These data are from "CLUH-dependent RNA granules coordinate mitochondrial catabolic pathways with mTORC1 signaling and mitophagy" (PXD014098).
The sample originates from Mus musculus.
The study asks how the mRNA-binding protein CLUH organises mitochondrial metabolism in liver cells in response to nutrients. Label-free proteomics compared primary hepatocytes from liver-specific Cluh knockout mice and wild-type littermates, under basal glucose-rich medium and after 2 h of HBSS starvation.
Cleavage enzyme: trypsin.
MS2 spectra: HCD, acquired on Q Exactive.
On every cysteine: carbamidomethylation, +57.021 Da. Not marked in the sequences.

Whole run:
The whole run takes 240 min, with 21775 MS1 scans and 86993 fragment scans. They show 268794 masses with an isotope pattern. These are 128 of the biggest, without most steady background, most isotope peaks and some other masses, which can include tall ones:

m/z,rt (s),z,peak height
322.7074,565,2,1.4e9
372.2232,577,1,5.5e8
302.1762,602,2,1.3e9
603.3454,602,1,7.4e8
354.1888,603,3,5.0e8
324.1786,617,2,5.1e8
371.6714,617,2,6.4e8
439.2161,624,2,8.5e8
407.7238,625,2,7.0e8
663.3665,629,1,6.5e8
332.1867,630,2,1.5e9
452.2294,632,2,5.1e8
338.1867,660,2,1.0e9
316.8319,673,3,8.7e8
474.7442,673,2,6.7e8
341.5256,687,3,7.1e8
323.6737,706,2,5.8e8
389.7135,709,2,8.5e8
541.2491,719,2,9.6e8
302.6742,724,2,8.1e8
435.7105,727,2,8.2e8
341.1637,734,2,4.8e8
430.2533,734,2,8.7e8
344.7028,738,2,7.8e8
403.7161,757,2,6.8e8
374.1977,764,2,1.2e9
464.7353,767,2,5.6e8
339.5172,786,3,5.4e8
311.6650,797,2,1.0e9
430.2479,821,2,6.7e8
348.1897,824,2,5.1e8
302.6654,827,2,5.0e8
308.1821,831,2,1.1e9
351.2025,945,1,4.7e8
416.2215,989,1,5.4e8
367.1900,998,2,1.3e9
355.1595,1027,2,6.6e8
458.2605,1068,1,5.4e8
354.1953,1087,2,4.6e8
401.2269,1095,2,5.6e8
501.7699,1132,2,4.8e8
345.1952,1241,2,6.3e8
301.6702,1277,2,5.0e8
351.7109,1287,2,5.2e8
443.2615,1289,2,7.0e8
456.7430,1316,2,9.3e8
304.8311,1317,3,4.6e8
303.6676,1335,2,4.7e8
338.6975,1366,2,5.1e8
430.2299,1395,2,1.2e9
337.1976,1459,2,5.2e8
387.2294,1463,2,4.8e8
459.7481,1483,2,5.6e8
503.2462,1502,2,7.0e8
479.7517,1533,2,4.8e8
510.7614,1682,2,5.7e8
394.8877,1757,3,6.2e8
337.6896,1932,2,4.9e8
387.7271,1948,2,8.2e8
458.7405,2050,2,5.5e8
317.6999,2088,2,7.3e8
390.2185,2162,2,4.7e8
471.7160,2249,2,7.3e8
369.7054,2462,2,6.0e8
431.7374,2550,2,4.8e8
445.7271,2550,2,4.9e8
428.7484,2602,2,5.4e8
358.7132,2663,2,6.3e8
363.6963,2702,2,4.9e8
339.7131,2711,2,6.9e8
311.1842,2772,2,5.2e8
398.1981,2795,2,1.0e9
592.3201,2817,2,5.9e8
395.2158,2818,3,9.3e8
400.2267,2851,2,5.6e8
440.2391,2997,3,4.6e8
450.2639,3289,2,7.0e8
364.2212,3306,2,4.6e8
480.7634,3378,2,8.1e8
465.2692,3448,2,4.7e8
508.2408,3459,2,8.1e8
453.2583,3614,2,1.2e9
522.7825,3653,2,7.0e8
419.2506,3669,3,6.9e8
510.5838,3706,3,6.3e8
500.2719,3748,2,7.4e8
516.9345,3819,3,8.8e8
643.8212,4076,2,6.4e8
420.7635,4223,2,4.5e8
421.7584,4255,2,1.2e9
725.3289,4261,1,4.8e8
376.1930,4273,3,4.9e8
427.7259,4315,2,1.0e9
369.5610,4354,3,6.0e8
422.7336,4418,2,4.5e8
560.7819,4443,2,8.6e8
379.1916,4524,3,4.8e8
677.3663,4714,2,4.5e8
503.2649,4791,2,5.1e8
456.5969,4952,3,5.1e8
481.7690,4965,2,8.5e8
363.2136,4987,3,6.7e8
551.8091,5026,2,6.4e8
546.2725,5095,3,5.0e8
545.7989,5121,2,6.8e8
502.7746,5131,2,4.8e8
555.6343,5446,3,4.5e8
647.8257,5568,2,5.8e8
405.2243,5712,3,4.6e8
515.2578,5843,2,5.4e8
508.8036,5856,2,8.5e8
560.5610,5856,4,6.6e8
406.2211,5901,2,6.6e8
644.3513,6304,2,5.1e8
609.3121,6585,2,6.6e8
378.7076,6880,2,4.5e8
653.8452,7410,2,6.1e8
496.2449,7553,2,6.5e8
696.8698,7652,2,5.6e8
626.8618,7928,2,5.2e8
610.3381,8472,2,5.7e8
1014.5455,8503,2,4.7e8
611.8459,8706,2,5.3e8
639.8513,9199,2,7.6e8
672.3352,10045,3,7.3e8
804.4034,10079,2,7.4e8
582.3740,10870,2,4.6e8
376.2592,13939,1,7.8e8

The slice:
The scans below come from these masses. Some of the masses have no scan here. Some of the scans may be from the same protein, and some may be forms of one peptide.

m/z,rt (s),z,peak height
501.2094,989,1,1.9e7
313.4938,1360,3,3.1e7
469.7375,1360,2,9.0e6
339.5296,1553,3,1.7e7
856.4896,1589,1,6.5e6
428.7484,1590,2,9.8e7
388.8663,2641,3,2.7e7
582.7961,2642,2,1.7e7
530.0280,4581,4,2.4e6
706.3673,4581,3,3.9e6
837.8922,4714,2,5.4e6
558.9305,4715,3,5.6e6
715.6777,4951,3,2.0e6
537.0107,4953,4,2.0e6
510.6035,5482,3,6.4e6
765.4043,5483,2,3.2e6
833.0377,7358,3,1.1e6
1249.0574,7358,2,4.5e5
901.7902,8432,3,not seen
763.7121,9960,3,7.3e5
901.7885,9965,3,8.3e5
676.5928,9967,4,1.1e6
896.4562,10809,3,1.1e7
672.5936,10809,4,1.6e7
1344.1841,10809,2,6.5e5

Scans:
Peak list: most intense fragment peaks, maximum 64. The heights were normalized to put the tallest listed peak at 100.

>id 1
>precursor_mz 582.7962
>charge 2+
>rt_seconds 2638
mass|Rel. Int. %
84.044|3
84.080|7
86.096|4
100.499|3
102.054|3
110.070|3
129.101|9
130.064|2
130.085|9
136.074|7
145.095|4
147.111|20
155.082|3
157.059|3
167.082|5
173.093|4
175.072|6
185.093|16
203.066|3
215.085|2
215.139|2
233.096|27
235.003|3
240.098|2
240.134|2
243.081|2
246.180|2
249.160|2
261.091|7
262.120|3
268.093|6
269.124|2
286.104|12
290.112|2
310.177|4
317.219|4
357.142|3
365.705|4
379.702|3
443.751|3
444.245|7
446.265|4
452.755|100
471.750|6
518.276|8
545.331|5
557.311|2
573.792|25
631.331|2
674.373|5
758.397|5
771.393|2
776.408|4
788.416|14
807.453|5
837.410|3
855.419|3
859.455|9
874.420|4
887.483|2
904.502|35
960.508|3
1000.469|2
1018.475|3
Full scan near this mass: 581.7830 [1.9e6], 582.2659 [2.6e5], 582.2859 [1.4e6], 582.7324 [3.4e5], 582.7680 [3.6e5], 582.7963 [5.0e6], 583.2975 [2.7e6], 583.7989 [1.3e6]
First choice: EMPGGRNLYK
Probability correct: 99%
Source protein: Dipeptidyl peptidase 4 (Dpp4, P28843)
Assignments:
m/z 84.044: imm E-H2O
m/z 84.080: imm K-NH3
m/z 86.096: imm L/I
m/z 102.054: a1
m/z 130.085: y1-NH3
m/z 136.074: imm Y
m/z 147.111: y1
m/z 155.082: int(PG)
m/z 233.096: a2
m/z 243.081: b2-H2O
m/z 261.091: b2
m/z 310.177: y2
m/z 444.245: y8-NH3++
m/z 452.755: y8++
m/z 518.276: y9++
m/z 573.792: parent-H2O++
m/z 807.453: y7
m/z 837.410: b8-H2O
m/z 855.419: b8
m/z 887.483: y8-NH3
m/z 904.502: y8
m/z 1000.469: b9-H2O
m/z 1018.475: b9

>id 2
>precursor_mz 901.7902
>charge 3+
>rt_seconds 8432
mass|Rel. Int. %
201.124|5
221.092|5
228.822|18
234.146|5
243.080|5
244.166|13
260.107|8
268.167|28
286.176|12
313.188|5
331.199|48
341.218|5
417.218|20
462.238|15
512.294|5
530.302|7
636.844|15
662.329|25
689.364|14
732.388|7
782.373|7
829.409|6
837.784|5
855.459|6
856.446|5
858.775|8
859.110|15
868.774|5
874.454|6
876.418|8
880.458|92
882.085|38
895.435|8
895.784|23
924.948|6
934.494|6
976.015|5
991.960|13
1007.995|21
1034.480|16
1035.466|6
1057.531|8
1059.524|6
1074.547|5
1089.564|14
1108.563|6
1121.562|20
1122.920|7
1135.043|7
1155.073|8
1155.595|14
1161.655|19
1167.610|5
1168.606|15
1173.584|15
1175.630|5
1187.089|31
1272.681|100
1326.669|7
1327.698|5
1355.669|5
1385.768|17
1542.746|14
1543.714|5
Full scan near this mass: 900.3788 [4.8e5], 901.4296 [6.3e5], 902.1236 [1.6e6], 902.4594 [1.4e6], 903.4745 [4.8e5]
First choice: ELRVLEDNSALDRM(ox)LQDVQMPSK
Probability correct: 90%
Source protein: Dipeptidyl peptidase 4 (Dpp4, P28843)
Assignments:
m/z 234.146: y2
m/z 313.188: y3-H2O
m/z 331.199: y3
m/z 462.238: y4
m/z 689.364: y6
m/z 855.459: b7
m/z 858.775: y22+++
m/z 859.110: y22+++ M+1
m/z 880.458: parent-CH4SO+++
m/z 895.784: parent-H2O+++
m/z 924.948: y16++
m/z 1007.995: b17++
m/z 1057.531: b18++
m/z 1121.562: b19++
m/z 1187.089: b20++
m/z 1355.669: b12

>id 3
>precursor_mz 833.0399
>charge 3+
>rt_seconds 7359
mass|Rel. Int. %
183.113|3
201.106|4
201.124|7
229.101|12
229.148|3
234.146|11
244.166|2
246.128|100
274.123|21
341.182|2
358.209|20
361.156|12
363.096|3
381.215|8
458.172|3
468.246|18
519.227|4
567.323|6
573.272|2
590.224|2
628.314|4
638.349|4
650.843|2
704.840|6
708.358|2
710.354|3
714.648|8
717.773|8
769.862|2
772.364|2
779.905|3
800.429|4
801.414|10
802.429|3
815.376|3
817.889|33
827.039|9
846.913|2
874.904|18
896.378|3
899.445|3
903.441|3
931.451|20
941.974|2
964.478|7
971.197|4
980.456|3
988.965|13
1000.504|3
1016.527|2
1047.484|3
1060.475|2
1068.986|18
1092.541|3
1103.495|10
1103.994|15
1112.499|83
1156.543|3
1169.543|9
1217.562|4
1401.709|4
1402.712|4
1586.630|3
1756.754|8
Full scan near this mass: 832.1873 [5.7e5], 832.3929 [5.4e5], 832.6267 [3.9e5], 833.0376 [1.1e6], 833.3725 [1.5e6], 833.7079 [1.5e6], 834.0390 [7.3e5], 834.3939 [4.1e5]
First choice: CLSCDLNPERCQYYAVSFSK
Probability correct: 99%
Source protein: Dipeptidyl peptidase 4 (Dpp4, P28843)
Assignments:
m/z 183.113: int(LS-H2O)
m/z 201.124: int(LS)
m/z 234.146: y2
m/z 246.128: a2
m/z 274.123: b2
m/z 361.156: b3
m/z 363.096: int(SCD)
m/z 381.215: y3
m/z 468.246: y4
m/z 567.323: y5
m/z 638.349: y6
m/z 704.840: y11++
m/z 801.414: y7
m/z 817.889: y13++
m/z 827.039: parent-H2O+++
m/z 874.904: y14++
m/z 931.451: y15++
m/z 964.478: y8
m/z 980.456: y16-NH3++
m/z 988.965: y16++
m/z 1060.475: y17-NH3++
m/z 1068.986: y17++
m/z 1092.541: y9
m/z 1103.495: y18-H2O++
m/z 1103.994: y18-NH3++
m/z 1112.499: y18++

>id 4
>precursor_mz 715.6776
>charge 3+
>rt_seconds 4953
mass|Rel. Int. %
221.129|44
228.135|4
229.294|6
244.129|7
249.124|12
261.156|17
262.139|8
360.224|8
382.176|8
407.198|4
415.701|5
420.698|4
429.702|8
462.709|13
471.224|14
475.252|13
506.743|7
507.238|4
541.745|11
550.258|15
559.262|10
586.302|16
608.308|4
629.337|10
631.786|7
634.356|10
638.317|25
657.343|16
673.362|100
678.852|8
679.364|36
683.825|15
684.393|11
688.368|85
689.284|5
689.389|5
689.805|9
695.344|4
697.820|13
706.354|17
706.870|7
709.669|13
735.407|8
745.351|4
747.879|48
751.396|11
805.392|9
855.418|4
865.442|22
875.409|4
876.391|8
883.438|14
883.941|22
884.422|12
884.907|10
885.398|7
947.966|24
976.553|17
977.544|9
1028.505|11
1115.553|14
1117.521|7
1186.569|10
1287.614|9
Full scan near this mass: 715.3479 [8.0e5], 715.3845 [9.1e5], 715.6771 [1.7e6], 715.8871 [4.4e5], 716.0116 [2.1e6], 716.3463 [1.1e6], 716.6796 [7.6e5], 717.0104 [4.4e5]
First choice: QWRHSYTASYNIYDVNK
Probability correct: 99%
Source protein: Dipeptidyl peptidase 4 (Dpp4, P28843)
Assignments:
m/z 244.129: y2-NH3
m/z 261.156: y2
m/z 360.224: y3
m/z 420.698: b6-H2O++
m/z 429.702: b6++
m/z 471.224: b7-H2O++
m/z 475.252: y4
m/z 506.743: b8-H2O++
m/z 507.238: b8-NH3++
m/z 550.258: b9-H2O++
m/z 559.262: b9++
m/z 608.308: b4
m/z 631.786: b10-H2O++
m/z 638.317: y5
m/z 695.344: b5
m/z 697.820: b11++
m/z 709.669: parent-H2O+++
m/z 745.351: b12-H2O++
m/z 751.396: y6
m/z 865.442: y7
m/z 884.907: b14-NH3++
m/z 1028.505: y8
m/z 1115.553: y9
m/z 1117.521: b9
m/z 1186.569: y10
m/z 1287.614: y11

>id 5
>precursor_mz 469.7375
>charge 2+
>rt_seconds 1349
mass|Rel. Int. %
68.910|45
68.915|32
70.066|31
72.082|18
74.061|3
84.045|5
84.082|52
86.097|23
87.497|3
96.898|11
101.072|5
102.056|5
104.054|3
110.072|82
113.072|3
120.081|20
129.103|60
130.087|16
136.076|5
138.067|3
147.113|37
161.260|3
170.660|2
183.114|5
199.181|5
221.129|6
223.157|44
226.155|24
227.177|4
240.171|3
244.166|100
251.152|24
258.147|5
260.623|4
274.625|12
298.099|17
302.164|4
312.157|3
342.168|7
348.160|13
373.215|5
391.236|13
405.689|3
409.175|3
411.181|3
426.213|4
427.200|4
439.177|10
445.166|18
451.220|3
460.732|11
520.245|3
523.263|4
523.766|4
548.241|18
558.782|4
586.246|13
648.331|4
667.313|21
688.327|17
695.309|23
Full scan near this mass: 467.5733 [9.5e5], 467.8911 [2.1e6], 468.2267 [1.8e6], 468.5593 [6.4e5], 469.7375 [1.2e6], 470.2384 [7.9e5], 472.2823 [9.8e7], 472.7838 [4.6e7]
First choice: HICHFPK
Probability correct: 98%
Source protein: Dipeptidyl peptidase 4 (Dpp4, P28843)
Assignments:
m/z 70.066: imm P
m/z 84.082: imm K-NH3
m/z 86.097: imm L/I
m/z 110.072: imm H
m/z 120.081: imm F
m/z 129.103: y1-H2O
m/z 130.087: y1-NH3
m/z 147.113: y1
m/z 223.157: a2
m/z 226.155: y2-H2O
m/z 244.166: y2
m/z 251.152: b2
m/z 274.625: b4++
m/z 298.099: int(CH)
m/z 348.160: b5++
m/z 391.236: y3
m/z 411.181: b3
m/z 445.166: int(CHF)
m/z 460.732: parent-H2O++
m/z 520.245: a4
m/z 548.241: b4
m/z 667.313: a5
m/z 688.327: y5
m/z 695.309: b5

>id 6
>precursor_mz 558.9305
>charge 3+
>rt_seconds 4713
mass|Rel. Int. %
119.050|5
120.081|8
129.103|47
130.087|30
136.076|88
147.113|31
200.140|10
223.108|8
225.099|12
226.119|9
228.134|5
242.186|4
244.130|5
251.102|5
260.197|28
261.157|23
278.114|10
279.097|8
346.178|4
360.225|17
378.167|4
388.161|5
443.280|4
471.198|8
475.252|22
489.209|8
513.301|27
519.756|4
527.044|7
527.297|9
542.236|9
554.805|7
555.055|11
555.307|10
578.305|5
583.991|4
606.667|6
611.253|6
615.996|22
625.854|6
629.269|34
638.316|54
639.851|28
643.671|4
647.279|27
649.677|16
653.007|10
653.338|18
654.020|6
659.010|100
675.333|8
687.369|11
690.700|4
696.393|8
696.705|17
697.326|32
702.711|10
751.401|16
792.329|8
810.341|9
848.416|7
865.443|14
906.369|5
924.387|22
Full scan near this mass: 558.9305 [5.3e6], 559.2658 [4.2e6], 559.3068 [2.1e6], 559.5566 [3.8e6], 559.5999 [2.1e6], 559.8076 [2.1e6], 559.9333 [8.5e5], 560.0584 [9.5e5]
Against scan 4, this peptide measures about 470.24 Da lighter. Recurring here: scan 4's y2, y3, y4, y5, y6 and y7. Shifted by that mass: scan 4's b5 to 225.099 (b2 here), b9 to 647.279 (b6 here).
First choice: HSYTASYNIYDVNK
Probability correct: 99%
Source protein: Dipeptidyl peptidase 4 (Dpp4, P28843)
Assignments:
m/z 129.103: y1-H2O
m/z 130.087: y1-NH3
m/z 136.076: imm Y
m/z 147.113: y1
m/z 200.140: int(NI-CO)
m/z 223.108: int(SY-CO)
m/z 225.099: b2
m/z 228.134: int(NI)
m/z 244.130: y2-NH3
m/z 251.102: int(SY)
m/z 261.157: y2
m/z 278.114: int(YN)
m/z 279.097: int(YD)
m/z 360.225: y3
m/z 378.167: int(YDV)
m/z 388.161: b3
m/z 471.198: b4-H2O
m/z 475.252: y4
m/z 489.209: b4
m/z 542.236: b5-H2O
m/z 629.269: b6-H2O
m/z 638.316: y5
m/z 647.279: b6
m/z 751.401: y6
m/z 792.329: b7-H2O
m/z 810.341: b7
m/z 848.416: y7-NH3
m/z 865.443: y7
m/z 906.369: b8-H2O
m/z 924.387: b8

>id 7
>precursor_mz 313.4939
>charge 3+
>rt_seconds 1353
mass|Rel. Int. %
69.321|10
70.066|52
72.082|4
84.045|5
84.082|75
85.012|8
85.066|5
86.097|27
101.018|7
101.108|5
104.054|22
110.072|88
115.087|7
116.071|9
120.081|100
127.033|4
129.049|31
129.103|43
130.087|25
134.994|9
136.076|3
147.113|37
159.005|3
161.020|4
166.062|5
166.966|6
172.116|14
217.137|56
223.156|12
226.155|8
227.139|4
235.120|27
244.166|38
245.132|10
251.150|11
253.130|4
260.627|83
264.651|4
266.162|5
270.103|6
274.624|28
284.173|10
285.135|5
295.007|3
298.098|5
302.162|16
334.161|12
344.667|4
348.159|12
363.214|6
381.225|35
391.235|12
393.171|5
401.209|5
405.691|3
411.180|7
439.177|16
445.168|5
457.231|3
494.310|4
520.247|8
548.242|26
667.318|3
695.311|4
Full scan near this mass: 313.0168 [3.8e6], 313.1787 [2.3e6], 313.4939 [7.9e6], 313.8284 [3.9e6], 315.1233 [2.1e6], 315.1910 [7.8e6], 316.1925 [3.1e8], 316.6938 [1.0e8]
Same neutral mass as scan 5, at another charge and at about the same time. Recurring here: scan 5's b3, b4, b4++, b5, b5++, y1, y2 and y3.
First choice: HICHFPK
Probability correct: 99%
Source protein: Dipeptidyl peptidase 4 (Dpp4, P28843)
Assignments:
m/z 70.066: imm P
m/z 84.082: imm K-NH3
m/z 86.097: imm L/I
m/z 101.108: imm K
m/z 110.072: imm H
m/z 120.081: imm F
m/z 129.103: y1-H2O
m/z 130.087: y1-NH3
m/z 147.113: y1
m/z 223.156: a2
m/z 226.155: y2-H2O
m/z 227.139: y2-NH3
m/z 244.166: y2
m/z 251.150: b2
m/z 264.651: y4++
m/z 270.103: int(CH-CO)
m/z 274.624: b4++
m/z 285.135: int(HF)
m/z 298.098: int(CH)
m/z 344.667: y5++
m/z 348.159: b5++
m/z 391.235: y3
m/z 393.171: b3-H2O
m/z 401.209: y6++
m/z 411.180: b3
m/z 445.168: int(CHF)
m/z 520.247: a4
m/z 548.242: b4
m/z 667.318: a5
m/z 695.311: b5

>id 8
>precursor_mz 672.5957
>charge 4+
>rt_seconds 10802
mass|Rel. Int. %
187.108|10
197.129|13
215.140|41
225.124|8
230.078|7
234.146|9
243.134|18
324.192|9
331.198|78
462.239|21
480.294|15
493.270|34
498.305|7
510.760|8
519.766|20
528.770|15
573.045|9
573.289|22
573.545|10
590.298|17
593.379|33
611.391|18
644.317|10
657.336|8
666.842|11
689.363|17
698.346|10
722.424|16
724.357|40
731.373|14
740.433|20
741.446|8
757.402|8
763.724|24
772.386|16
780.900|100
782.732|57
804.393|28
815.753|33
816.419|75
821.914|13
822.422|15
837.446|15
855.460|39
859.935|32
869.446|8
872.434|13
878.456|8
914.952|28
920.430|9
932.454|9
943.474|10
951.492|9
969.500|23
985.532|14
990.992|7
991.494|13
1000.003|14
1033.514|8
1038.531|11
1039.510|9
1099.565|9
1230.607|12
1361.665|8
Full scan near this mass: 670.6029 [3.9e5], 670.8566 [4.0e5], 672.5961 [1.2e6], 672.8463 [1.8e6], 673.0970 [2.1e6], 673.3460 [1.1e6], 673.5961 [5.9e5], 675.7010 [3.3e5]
Against scan 2, the neutral mass is about 16.00 Da lighter. Recurring here: that scan's b7, y2, y3, y4 and y6. Moved by the same mass, divided by the ion's charge: that scan's b17++ to 1000.003.
First choice: ELRVLEDNSALDRMLQDVQMPSK
Probability correct: 99%
Source protein: Dipeptidyl peptidase 4 (Dpp4, P28843)
Assignments:
m/z 215.140: a2
m/z 225.124: b2-H2O
m/z 230.078: int(DN)
m/z 234.146: y2
m/z 243.134: b2
m/z 331.198: y3
m/z 462.239: y4
m/z 480.294: b4-H2O
m/z 498.305: b4
m/z 519.766: b9-H2O++
m/z 528.770: b9++
m/z 590.298: y5
m/z 593.379: b5-H2O
m/z 611.391: b5
m/z 666.842: y11++
m/z 689.363: y6
m/z 722.424: b6-H2O
m/z 724.357: y12++
m/z 740.433: b6
m/z 772.386: y13-NH3++
m/z 780.900: y13++
m/z 804.393: y7
m/z 815.753: y21+++
m/z 816.419: y14++
m/z 821.914: b14++
m/z 822.422: b14++ M+1
m/z 837.446: b7-H2O
m/z 855.460: b7
m/z 859.935: y15++
m/z 869.446: b15-H2O++
m/z 878.456: b15++
m/z 932.454: y8
m/z 951.492: b8-H2O
m/z 969.500: b8
m/z 990.992: b17-H2O++
m/z 991.494: b17-NH3++
m/z 1000.003: b17++
m/z 1038.531: b9-H2O
m/z 1039.510: b9-NH3

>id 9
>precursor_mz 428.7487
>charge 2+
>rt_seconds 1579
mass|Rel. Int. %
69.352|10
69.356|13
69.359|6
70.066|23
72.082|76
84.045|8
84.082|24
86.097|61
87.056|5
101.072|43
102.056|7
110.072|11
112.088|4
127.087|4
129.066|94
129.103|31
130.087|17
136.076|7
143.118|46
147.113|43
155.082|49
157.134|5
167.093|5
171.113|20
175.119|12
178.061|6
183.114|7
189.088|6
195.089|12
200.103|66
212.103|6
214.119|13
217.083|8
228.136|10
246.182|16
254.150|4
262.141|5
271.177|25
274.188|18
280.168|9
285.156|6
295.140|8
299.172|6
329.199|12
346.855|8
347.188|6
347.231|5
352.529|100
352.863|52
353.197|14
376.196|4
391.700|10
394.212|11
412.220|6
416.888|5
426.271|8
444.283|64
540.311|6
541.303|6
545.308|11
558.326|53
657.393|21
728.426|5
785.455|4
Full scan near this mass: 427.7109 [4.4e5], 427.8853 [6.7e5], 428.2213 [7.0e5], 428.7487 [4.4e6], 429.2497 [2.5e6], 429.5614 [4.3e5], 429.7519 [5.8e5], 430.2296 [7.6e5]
First choice: AGAVNPTVK
Probability correct: 99%
Source protein: Dipeptidyl peptidase 4 (Dpp4, P28843)
Assignments:
m/z 70.066: imm P
m/z 72.082: imm V
m/z 84.082: imm K-NH3
m/z 87.056: imm N
m/z 101.072: a2
m/z 129.066: b2
m/z 129.103: y1-H2O
m/z 130.087: y1-NH3
m/z 143.118: int(AV-CO)
m/z 147.113: y1
m/z 171.113: int(AV)
m/z 200.103: b3
m/z 212.103: int(NP)
m/z 214.119: int(VN)
m/z 228.136: int(GAV)
m/z 246.182: y2
m/z 271.177: a4
m/z 285.156: int(AVN)
m/z 299.172: b4
m/z 329.199: y6++
m/z 347.231: y3
m/z 412.220: int(VNPT)
m/z 426.271: y4-H2O
m/z 444.283: y4
m/z 540.311: y5-H2O
m/z 541.303: y5-NH3
m/z 558.326: y5
m/z 657.393: y6
m/z 728.426: y7
m/z 785.455: y8

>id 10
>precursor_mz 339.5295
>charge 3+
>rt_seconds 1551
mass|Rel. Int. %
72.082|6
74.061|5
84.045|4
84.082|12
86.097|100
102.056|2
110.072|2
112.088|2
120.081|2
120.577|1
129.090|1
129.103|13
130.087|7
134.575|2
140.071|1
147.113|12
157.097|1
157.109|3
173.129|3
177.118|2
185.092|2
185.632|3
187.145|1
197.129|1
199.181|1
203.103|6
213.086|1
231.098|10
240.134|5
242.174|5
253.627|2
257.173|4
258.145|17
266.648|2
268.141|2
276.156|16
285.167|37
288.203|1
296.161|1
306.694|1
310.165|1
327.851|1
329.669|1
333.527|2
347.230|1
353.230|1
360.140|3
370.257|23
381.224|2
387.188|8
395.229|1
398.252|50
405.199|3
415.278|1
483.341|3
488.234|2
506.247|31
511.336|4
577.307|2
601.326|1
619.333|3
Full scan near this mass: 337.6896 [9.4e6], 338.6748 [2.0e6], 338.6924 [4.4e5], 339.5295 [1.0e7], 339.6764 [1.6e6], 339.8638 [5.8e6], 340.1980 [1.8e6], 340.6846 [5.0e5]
First choice: RQLITEEK
Probability correct: 99%
Source protein: Dipeptidyl peptidase 4 (Dpp4, P28843)
Assignments:
m/z 74.061: y1++
m/z 84.045: imm E-H2O
m/z 84.082: imm K-NH3
m/z 86.097: imm L/I
m/z 102.056: imm E
m/z 112.088: imm R-NH3
m/z 129.103: y1-H2O
m/z 130.087: y1-NH3
m/z 134.575: b2-NH3++
m/z 147.113: y1
m/z 203.103: y3++
m/z 213.086: int(TE-H2O)
m/z 231.098: int(TE)
m/z 253.627: y4++
m/z 257.173: a2
m/z 258.145: y2-H2O
m/z 268.141: b2-NH3
m/z 276.156: y2
m/z 285.167: b2
m/z 306.694: b5++
m/z 310.165: y5++
m/z 333.527: parent-H2O+++
m/z 360.140: int(TEE)
m/z 370.257: a3
m/z 381.224: b3-NH3
m/z 387.188: y3-H2O
m/z 398.252: b3
m/z 405.199: y3
m/z 483.341: a4
m/z 488.234: y4-H2O
m/z 506.247: y4
m/z 511.336: b4
m/z 601.326: y5-H2O
m/z 619.333: y5

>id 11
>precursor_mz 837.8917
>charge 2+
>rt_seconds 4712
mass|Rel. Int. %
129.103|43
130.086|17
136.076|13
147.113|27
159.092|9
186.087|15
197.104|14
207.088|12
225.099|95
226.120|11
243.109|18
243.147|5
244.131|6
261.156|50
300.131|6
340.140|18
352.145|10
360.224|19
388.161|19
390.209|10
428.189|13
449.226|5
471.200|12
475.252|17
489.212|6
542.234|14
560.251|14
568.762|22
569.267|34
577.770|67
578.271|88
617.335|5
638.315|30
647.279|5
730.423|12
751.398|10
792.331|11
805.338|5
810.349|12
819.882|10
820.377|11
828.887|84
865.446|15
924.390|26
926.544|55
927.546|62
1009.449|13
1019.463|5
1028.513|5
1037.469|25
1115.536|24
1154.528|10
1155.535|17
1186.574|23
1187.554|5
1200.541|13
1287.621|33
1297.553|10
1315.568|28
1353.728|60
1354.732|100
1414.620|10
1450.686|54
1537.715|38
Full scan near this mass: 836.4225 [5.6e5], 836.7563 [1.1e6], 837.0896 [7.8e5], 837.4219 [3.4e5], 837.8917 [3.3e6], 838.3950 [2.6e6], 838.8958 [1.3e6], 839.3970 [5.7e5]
The same neutral mass as scan 6, in a different charge state and at about the same time. Recurring here: that scan's b8, y1, y2, y3, y4, y5, y6 and y7.
First choice: HSYTASYNIYDVNK
Probability correct: 99%
Source protein: Dipeptidyl peptidase 4 (Dpp4, P28843)
Assignments:
m/z 129.103: y1-H2O
m/z 130.086: y1-NH3
m/z 136.076: imm Y
m/z 147.113: y1
m/z 197.104: a2
m/z 207.088: b2-H2O
m/z 225.099: b2
m/z 243.147: y2-H2O
m/z 244.131: y2-NH3
m/z 261.156: y2
m/z 360.224: y3
m/z 388.161: b3
m/z 471.200: b4-H2O
m/z 475.252: y4
m/z 489.212: b4
m/z 542.234: b5-H2O
m/z 560.251: b5
m/z 638.315: y5
m/z 647.279: b6
m/z 751.398: y6
m/z 792.331: b7-H2O
m/z 810.349: b7
m/z 828.887: parent-H2O++
m/z 865.446: y7
m/z 924.390: b8
m/z 1019.463: b9-H2O
m/z 1028.513: y8
m/z 1037.469: b9
m/z 1115.536: y9
m/z 1186.574: y10
m/z 1200.541: b10
m/z 1287.621: y11
m/z 1297.553: b11-H2O
m/z 1315.568: b11
m/z 1414.620: b12
m/z 1450.686: y12
m/z 1537.715: y13

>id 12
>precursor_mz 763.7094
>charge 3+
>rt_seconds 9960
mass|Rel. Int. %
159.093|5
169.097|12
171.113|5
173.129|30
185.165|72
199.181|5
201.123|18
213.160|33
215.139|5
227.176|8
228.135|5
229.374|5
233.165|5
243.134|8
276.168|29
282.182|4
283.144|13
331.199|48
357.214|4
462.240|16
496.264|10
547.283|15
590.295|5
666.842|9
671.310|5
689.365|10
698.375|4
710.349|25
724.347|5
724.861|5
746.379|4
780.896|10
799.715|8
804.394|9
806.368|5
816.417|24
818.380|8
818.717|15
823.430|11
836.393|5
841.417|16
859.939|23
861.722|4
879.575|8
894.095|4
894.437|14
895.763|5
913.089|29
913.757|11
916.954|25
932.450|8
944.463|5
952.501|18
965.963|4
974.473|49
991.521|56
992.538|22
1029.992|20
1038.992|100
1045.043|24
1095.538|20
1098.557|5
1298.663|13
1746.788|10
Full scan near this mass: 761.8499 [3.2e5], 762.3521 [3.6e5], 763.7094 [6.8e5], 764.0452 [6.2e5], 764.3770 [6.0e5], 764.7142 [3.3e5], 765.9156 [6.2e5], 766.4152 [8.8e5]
Relative to scan 8, this peptide measures about 398.25 Da lighter. Recurring here: scan 8's y6, y7, y8, y11++, y12++, y13++, y14++ and y15++.
First choice: VLEDNSALDRMLQDVQMPSK
Probability correct: 99%
Source protein: Dipeptidyl peptidase 4 (Dpp4, P28843)
Assignments:
m/z 185.165: a2
m/z 213.160: b2
m/z 215.139: int(LE-CO)
m/z 228.135: int(VQ)
m/z 243.134: int(LE)
m/z 331.199: y3
m/z 462.240: y4
m/z 590.295: y5
m/z 666.842: y11++
m/z 689.365: y6
m/z 724.347: y12++
m/z 780.896: y13++
m/z 804.394: y7
m/z 816.417: y14++
m/z 841.417: b15-H2O++
m/z 859.939: y15++
m/z 916.954: y16++
m/z 932.450: y8
m/z 965.963: y17-NH3++
m/z 974.473: y17++
m/z 1029.992: y18-H2O++
m/z 1038.992: y18++
m/z 1095.538: y19++
Likely co-fragmented peptide: SLGQWLQEEKVPAIYGVDTR, 3+, precursor 763.74. Ions: b2 201.123, y2 276.168, y5 547.283, y6 710.349, y7 823.430, y9 991.521

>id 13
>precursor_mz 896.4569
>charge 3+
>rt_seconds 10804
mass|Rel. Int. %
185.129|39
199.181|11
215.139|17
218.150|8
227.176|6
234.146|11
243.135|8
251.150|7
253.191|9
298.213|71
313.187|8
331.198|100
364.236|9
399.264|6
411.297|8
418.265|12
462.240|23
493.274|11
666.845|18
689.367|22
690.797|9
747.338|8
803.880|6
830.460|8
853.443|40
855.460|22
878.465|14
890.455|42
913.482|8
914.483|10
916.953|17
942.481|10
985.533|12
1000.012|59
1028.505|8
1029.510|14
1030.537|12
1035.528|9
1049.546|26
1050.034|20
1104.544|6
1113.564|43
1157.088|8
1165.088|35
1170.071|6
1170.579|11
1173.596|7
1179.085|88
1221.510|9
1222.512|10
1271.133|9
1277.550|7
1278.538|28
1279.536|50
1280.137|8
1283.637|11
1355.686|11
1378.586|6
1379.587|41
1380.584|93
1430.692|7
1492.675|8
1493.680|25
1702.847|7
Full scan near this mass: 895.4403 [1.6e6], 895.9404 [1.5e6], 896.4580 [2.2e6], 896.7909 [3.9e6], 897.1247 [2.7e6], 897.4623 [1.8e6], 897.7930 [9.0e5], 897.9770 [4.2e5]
The same neutral mass as scan 8, at another charge and at about the same time. Recurring here: that scan's b7, b15++, b17++, y2, y3, y4, y6 and y11++.
First choice: ELRVLEDNSALDRMLQDVQMPSK
Probability correct: 98%
Source protein: Dipeptidyl peptidase 4 (Dpp4, P28843)
Assignments:
m/z 185.129: int(AL)
m/z 215.139: a2
m/z 234.146: y2
m/z 243.135: b2
m/z 313.187: y3-H2O
m/z 331.198: y3
m/z 462.240: y4
m/z 666.845: y11++
m/z 689.367: y6
m/z 853.443: y22+++
m/z 855.460: b7
m/z 878.465: b15++
m/z 890.455: parent-H2O+++
m/z 916.953: y16++
m/z 942.481: b16++
m/z 1000.012: b17++
m/z 1028.505: y9-NH3
m/z 1049.546: b18++
m/z 1113.564: b19++
m/z 1170.071: b20-H2O++
m/z 1170.579: b20-NH3++
m/z 1179.085: b20++
m/z 1271.133: b22++
m/z 1355.686: b12
m/z 1430.692: y12-NH3

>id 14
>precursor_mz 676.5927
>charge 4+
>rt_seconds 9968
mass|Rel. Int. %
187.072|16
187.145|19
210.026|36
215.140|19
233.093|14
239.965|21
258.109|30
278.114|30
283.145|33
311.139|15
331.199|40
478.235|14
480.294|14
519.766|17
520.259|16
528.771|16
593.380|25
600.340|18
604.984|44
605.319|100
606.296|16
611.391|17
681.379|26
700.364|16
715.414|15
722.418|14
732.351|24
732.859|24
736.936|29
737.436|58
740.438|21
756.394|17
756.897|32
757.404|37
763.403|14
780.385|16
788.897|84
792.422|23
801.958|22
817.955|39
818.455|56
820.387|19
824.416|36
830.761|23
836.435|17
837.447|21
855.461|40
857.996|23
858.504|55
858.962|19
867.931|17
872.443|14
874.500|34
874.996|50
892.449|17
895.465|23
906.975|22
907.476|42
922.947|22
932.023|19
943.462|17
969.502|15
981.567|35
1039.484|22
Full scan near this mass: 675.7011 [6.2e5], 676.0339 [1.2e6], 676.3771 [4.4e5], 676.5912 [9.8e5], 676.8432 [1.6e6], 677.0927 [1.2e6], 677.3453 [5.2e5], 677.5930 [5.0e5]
Relative to scan 8, the neutral mass is about 15.99 Da heavier. Shared peaks include scan 8's b5, b6, b7, b8, b9++ and y3. Shifted by that mass, divided by the ion's charge: that scan's y4 to 478.235, y5 to 606.296, y7 to 820.387, y12++ to 732.351, y13++ to 788.897.
First choice: ELRVLEDNSALDRMLQDVQM(ox)PSK
Probability correct: 99%
Source protein: Dipeptidyl peptidase 4 (Dpp4, P28843)
Assignments:
m/z 215.140: a2
m/z 331.199: y3
m/z 478.235: y4
m/z 480.294: b4-H2O
m/z 519.766: b9-H2O++
m/z 520.259: b9-NH3++
m/z 528.771: b9++
m/z 593.380: b5-H2O
m/z 606.296: y5
m/z 611.391: b5
m/z 722.418: b6-H2O
m/z 732.351: y12++
m/z 732.859: y12++ M+1
m/z 740.438: b6
m/z 756.394: b13++
m/z 756.897: y13-CH4SO++
m/z 757.404: y13-CH4SO++ M+1
m/z 780.385: y13-NH3++
m/z 788.897: y13++
m/z 820.387: y7
m/z 824.416: y14++
m/z 837.447: b7-H2O
m/z 855.461: b7
m/z 867.931: y15++
m/z 969.502: b8

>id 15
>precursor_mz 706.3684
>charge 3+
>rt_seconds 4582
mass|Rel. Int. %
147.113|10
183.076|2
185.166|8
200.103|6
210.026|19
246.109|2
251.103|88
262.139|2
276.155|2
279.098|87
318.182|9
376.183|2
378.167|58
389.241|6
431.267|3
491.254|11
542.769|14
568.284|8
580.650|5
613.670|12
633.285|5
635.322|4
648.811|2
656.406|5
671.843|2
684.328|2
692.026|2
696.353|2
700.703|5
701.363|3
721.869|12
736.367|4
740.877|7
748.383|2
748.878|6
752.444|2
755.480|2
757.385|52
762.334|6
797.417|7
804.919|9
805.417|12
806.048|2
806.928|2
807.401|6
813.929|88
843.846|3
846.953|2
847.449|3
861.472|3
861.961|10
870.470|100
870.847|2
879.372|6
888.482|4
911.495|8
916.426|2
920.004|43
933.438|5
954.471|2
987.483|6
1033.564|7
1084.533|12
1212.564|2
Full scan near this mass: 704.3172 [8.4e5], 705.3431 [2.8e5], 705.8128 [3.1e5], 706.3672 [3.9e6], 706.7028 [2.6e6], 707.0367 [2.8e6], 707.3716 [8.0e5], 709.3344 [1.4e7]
First choice: DYVILATRTPPKEEQNDK
Probability correct: 99%
Source protein: Protein odr-4 homolog (Odr4, Q4PJX1)
Assignments:
m/z 147.113: y1
m/z 251.103: a2
m/z 262.139: y2
m/z 279.098: b2
m/z 376.183: y3
m/z 378.167: b3
m/z 491.254: b4
m/z 542.769: y9++
m/z 580.650: y15+++
m/z 613.670: y16+++
m/z 633.285: y5
m/z 700.703: parent-NH3+++
m/z 721.869: y12++
m/z 748.383: y13-H2O++
m/z 748.878: y13-NH3++
m/z 757.385: y13++
m/z 762.334: y6
m/z 804.919: y14-H2O++
m/z 805.417: y14-NH3++
m/z 813.929: y14++
m/z 861.472: y15-H2O++
m/z 861.961: y15-NH3++
m/z 870.470: y15++
m/z 911.495: y16-NH3++
m/z 920.004: y16++
m/z 987.483: y8
m/z 1033.564: b9
m/z 1084.533: y9

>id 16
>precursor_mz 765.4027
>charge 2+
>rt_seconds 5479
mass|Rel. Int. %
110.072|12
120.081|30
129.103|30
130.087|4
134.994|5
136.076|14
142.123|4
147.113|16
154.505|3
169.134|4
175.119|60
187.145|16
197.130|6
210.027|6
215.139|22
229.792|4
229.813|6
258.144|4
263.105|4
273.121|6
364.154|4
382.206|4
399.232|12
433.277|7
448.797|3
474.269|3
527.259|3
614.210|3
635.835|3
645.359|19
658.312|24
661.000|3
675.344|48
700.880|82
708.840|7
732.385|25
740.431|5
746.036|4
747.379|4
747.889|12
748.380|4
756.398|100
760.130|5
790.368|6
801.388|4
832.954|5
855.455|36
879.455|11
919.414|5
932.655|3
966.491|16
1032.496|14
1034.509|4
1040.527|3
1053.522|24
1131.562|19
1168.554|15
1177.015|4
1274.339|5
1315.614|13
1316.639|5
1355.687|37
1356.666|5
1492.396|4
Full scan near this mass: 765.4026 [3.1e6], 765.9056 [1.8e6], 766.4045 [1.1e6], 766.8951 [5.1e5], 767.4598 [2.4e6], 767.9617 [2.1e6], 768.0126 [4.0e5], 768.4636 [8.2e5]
First choice: ELRVLEDNSALDR
Probability correct: 99%
Source protein: Dipeptidyl peptidase 4 (Dpp4, P28843)
Assignments:
m/z 175.119: y1
m/z 215.139: a2
m/z 273.121: y2-NH3
m/z 382.206: b3-NH3
m/z 399.232: b3
m/z 474.269: y4
m/z 658.312: y6-NH3
m/z 675.344: y6
m/z 700.880: y12++
m/z 740.431: b6
m/z 756.398: parent-H2O++
m/z 790.368: y7
m/z 855.455: b7
m/z 919.414: y8
m/z 1032.496: y9
m/z 1131.562: y10
m/z 1355.687: b12

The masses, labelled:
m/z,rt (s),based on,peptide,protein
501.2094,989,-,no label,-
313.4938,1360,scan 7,HICHFPK,Dpp4
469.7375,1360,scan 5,HICHFPK,Dpp4
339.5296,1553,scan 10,RQLITEEK,Dpp4
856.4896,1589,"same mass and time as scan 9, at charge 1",AGAVNPTVK,Dpp4
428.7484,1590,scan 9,AGAVNPTVK,Dpp4
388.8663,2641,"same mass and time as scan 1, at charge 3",EMPGGRNLYK,Dpp4
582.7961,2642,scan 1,EMPGGRNLYK,Dpp4
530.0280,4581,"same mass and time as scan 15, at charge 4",DYVILATRTPPKEEQNDK,Odr4
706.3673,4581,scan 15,DYVILATRTPPKEEQNDK,Odr4
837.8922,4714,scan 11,HSYTASYNIYDVNK,Dpp4
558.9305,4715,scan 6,HSYTASYNIYDVNK,Dpp4
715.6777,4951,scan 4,QWRHSYTASYNIYDVNK,Dpp4
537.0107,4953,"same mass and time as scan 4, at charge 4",QWRHSYTASYNIYDVNK,Dpp4
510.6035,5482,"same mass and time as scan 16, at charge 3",ELRVLEDNSALDR,Dpp4
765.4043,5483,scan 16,ELRVLEDNSALDR,Dpp4
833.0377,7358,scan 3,CLSCDLNPERCQYYAVSFSK,Dpp4
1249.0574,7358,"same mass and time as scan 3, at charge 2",CLSCDLNPERCQYYAVSFSK,Dpp4
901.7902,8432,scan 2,ELRVLEDNSALDRM(ox)LQDVQMPSK,Dpp4
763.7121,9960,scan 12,VLEDNSALDRMLQDVQMPSK,Dpp4
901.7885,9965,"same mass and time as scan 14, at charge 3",ELRVLEDNSALDRMLQDVQM(ox)PSK,Dpp4
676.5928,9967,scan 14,ELRVLEDNSALDRMLQDVQM(ox)PSK,Dpp4
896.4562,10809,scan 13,ELRVLEDNSALDRMLQDVQMPSK,Dpp4
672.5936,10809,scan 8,ELRVLEDNSALDRMLQDVQMPSK,Dpp4
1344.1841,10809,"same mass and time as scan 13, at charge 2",ELRVLEDNSALDRMLQDVQMPSK,Dpp4

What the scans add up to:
- Scans 1, 2, 3, 4, 5, 6, 7, 8, 9, 10, 11, 12, 13, 14 and 16: 10 peptides of Dipeptidyl peptidase 4 (Dpp4, P28843). These scans cover residues 117-141, 253-261, 377-383, 418-427, 438-457 and 484-506 of its 760 residues.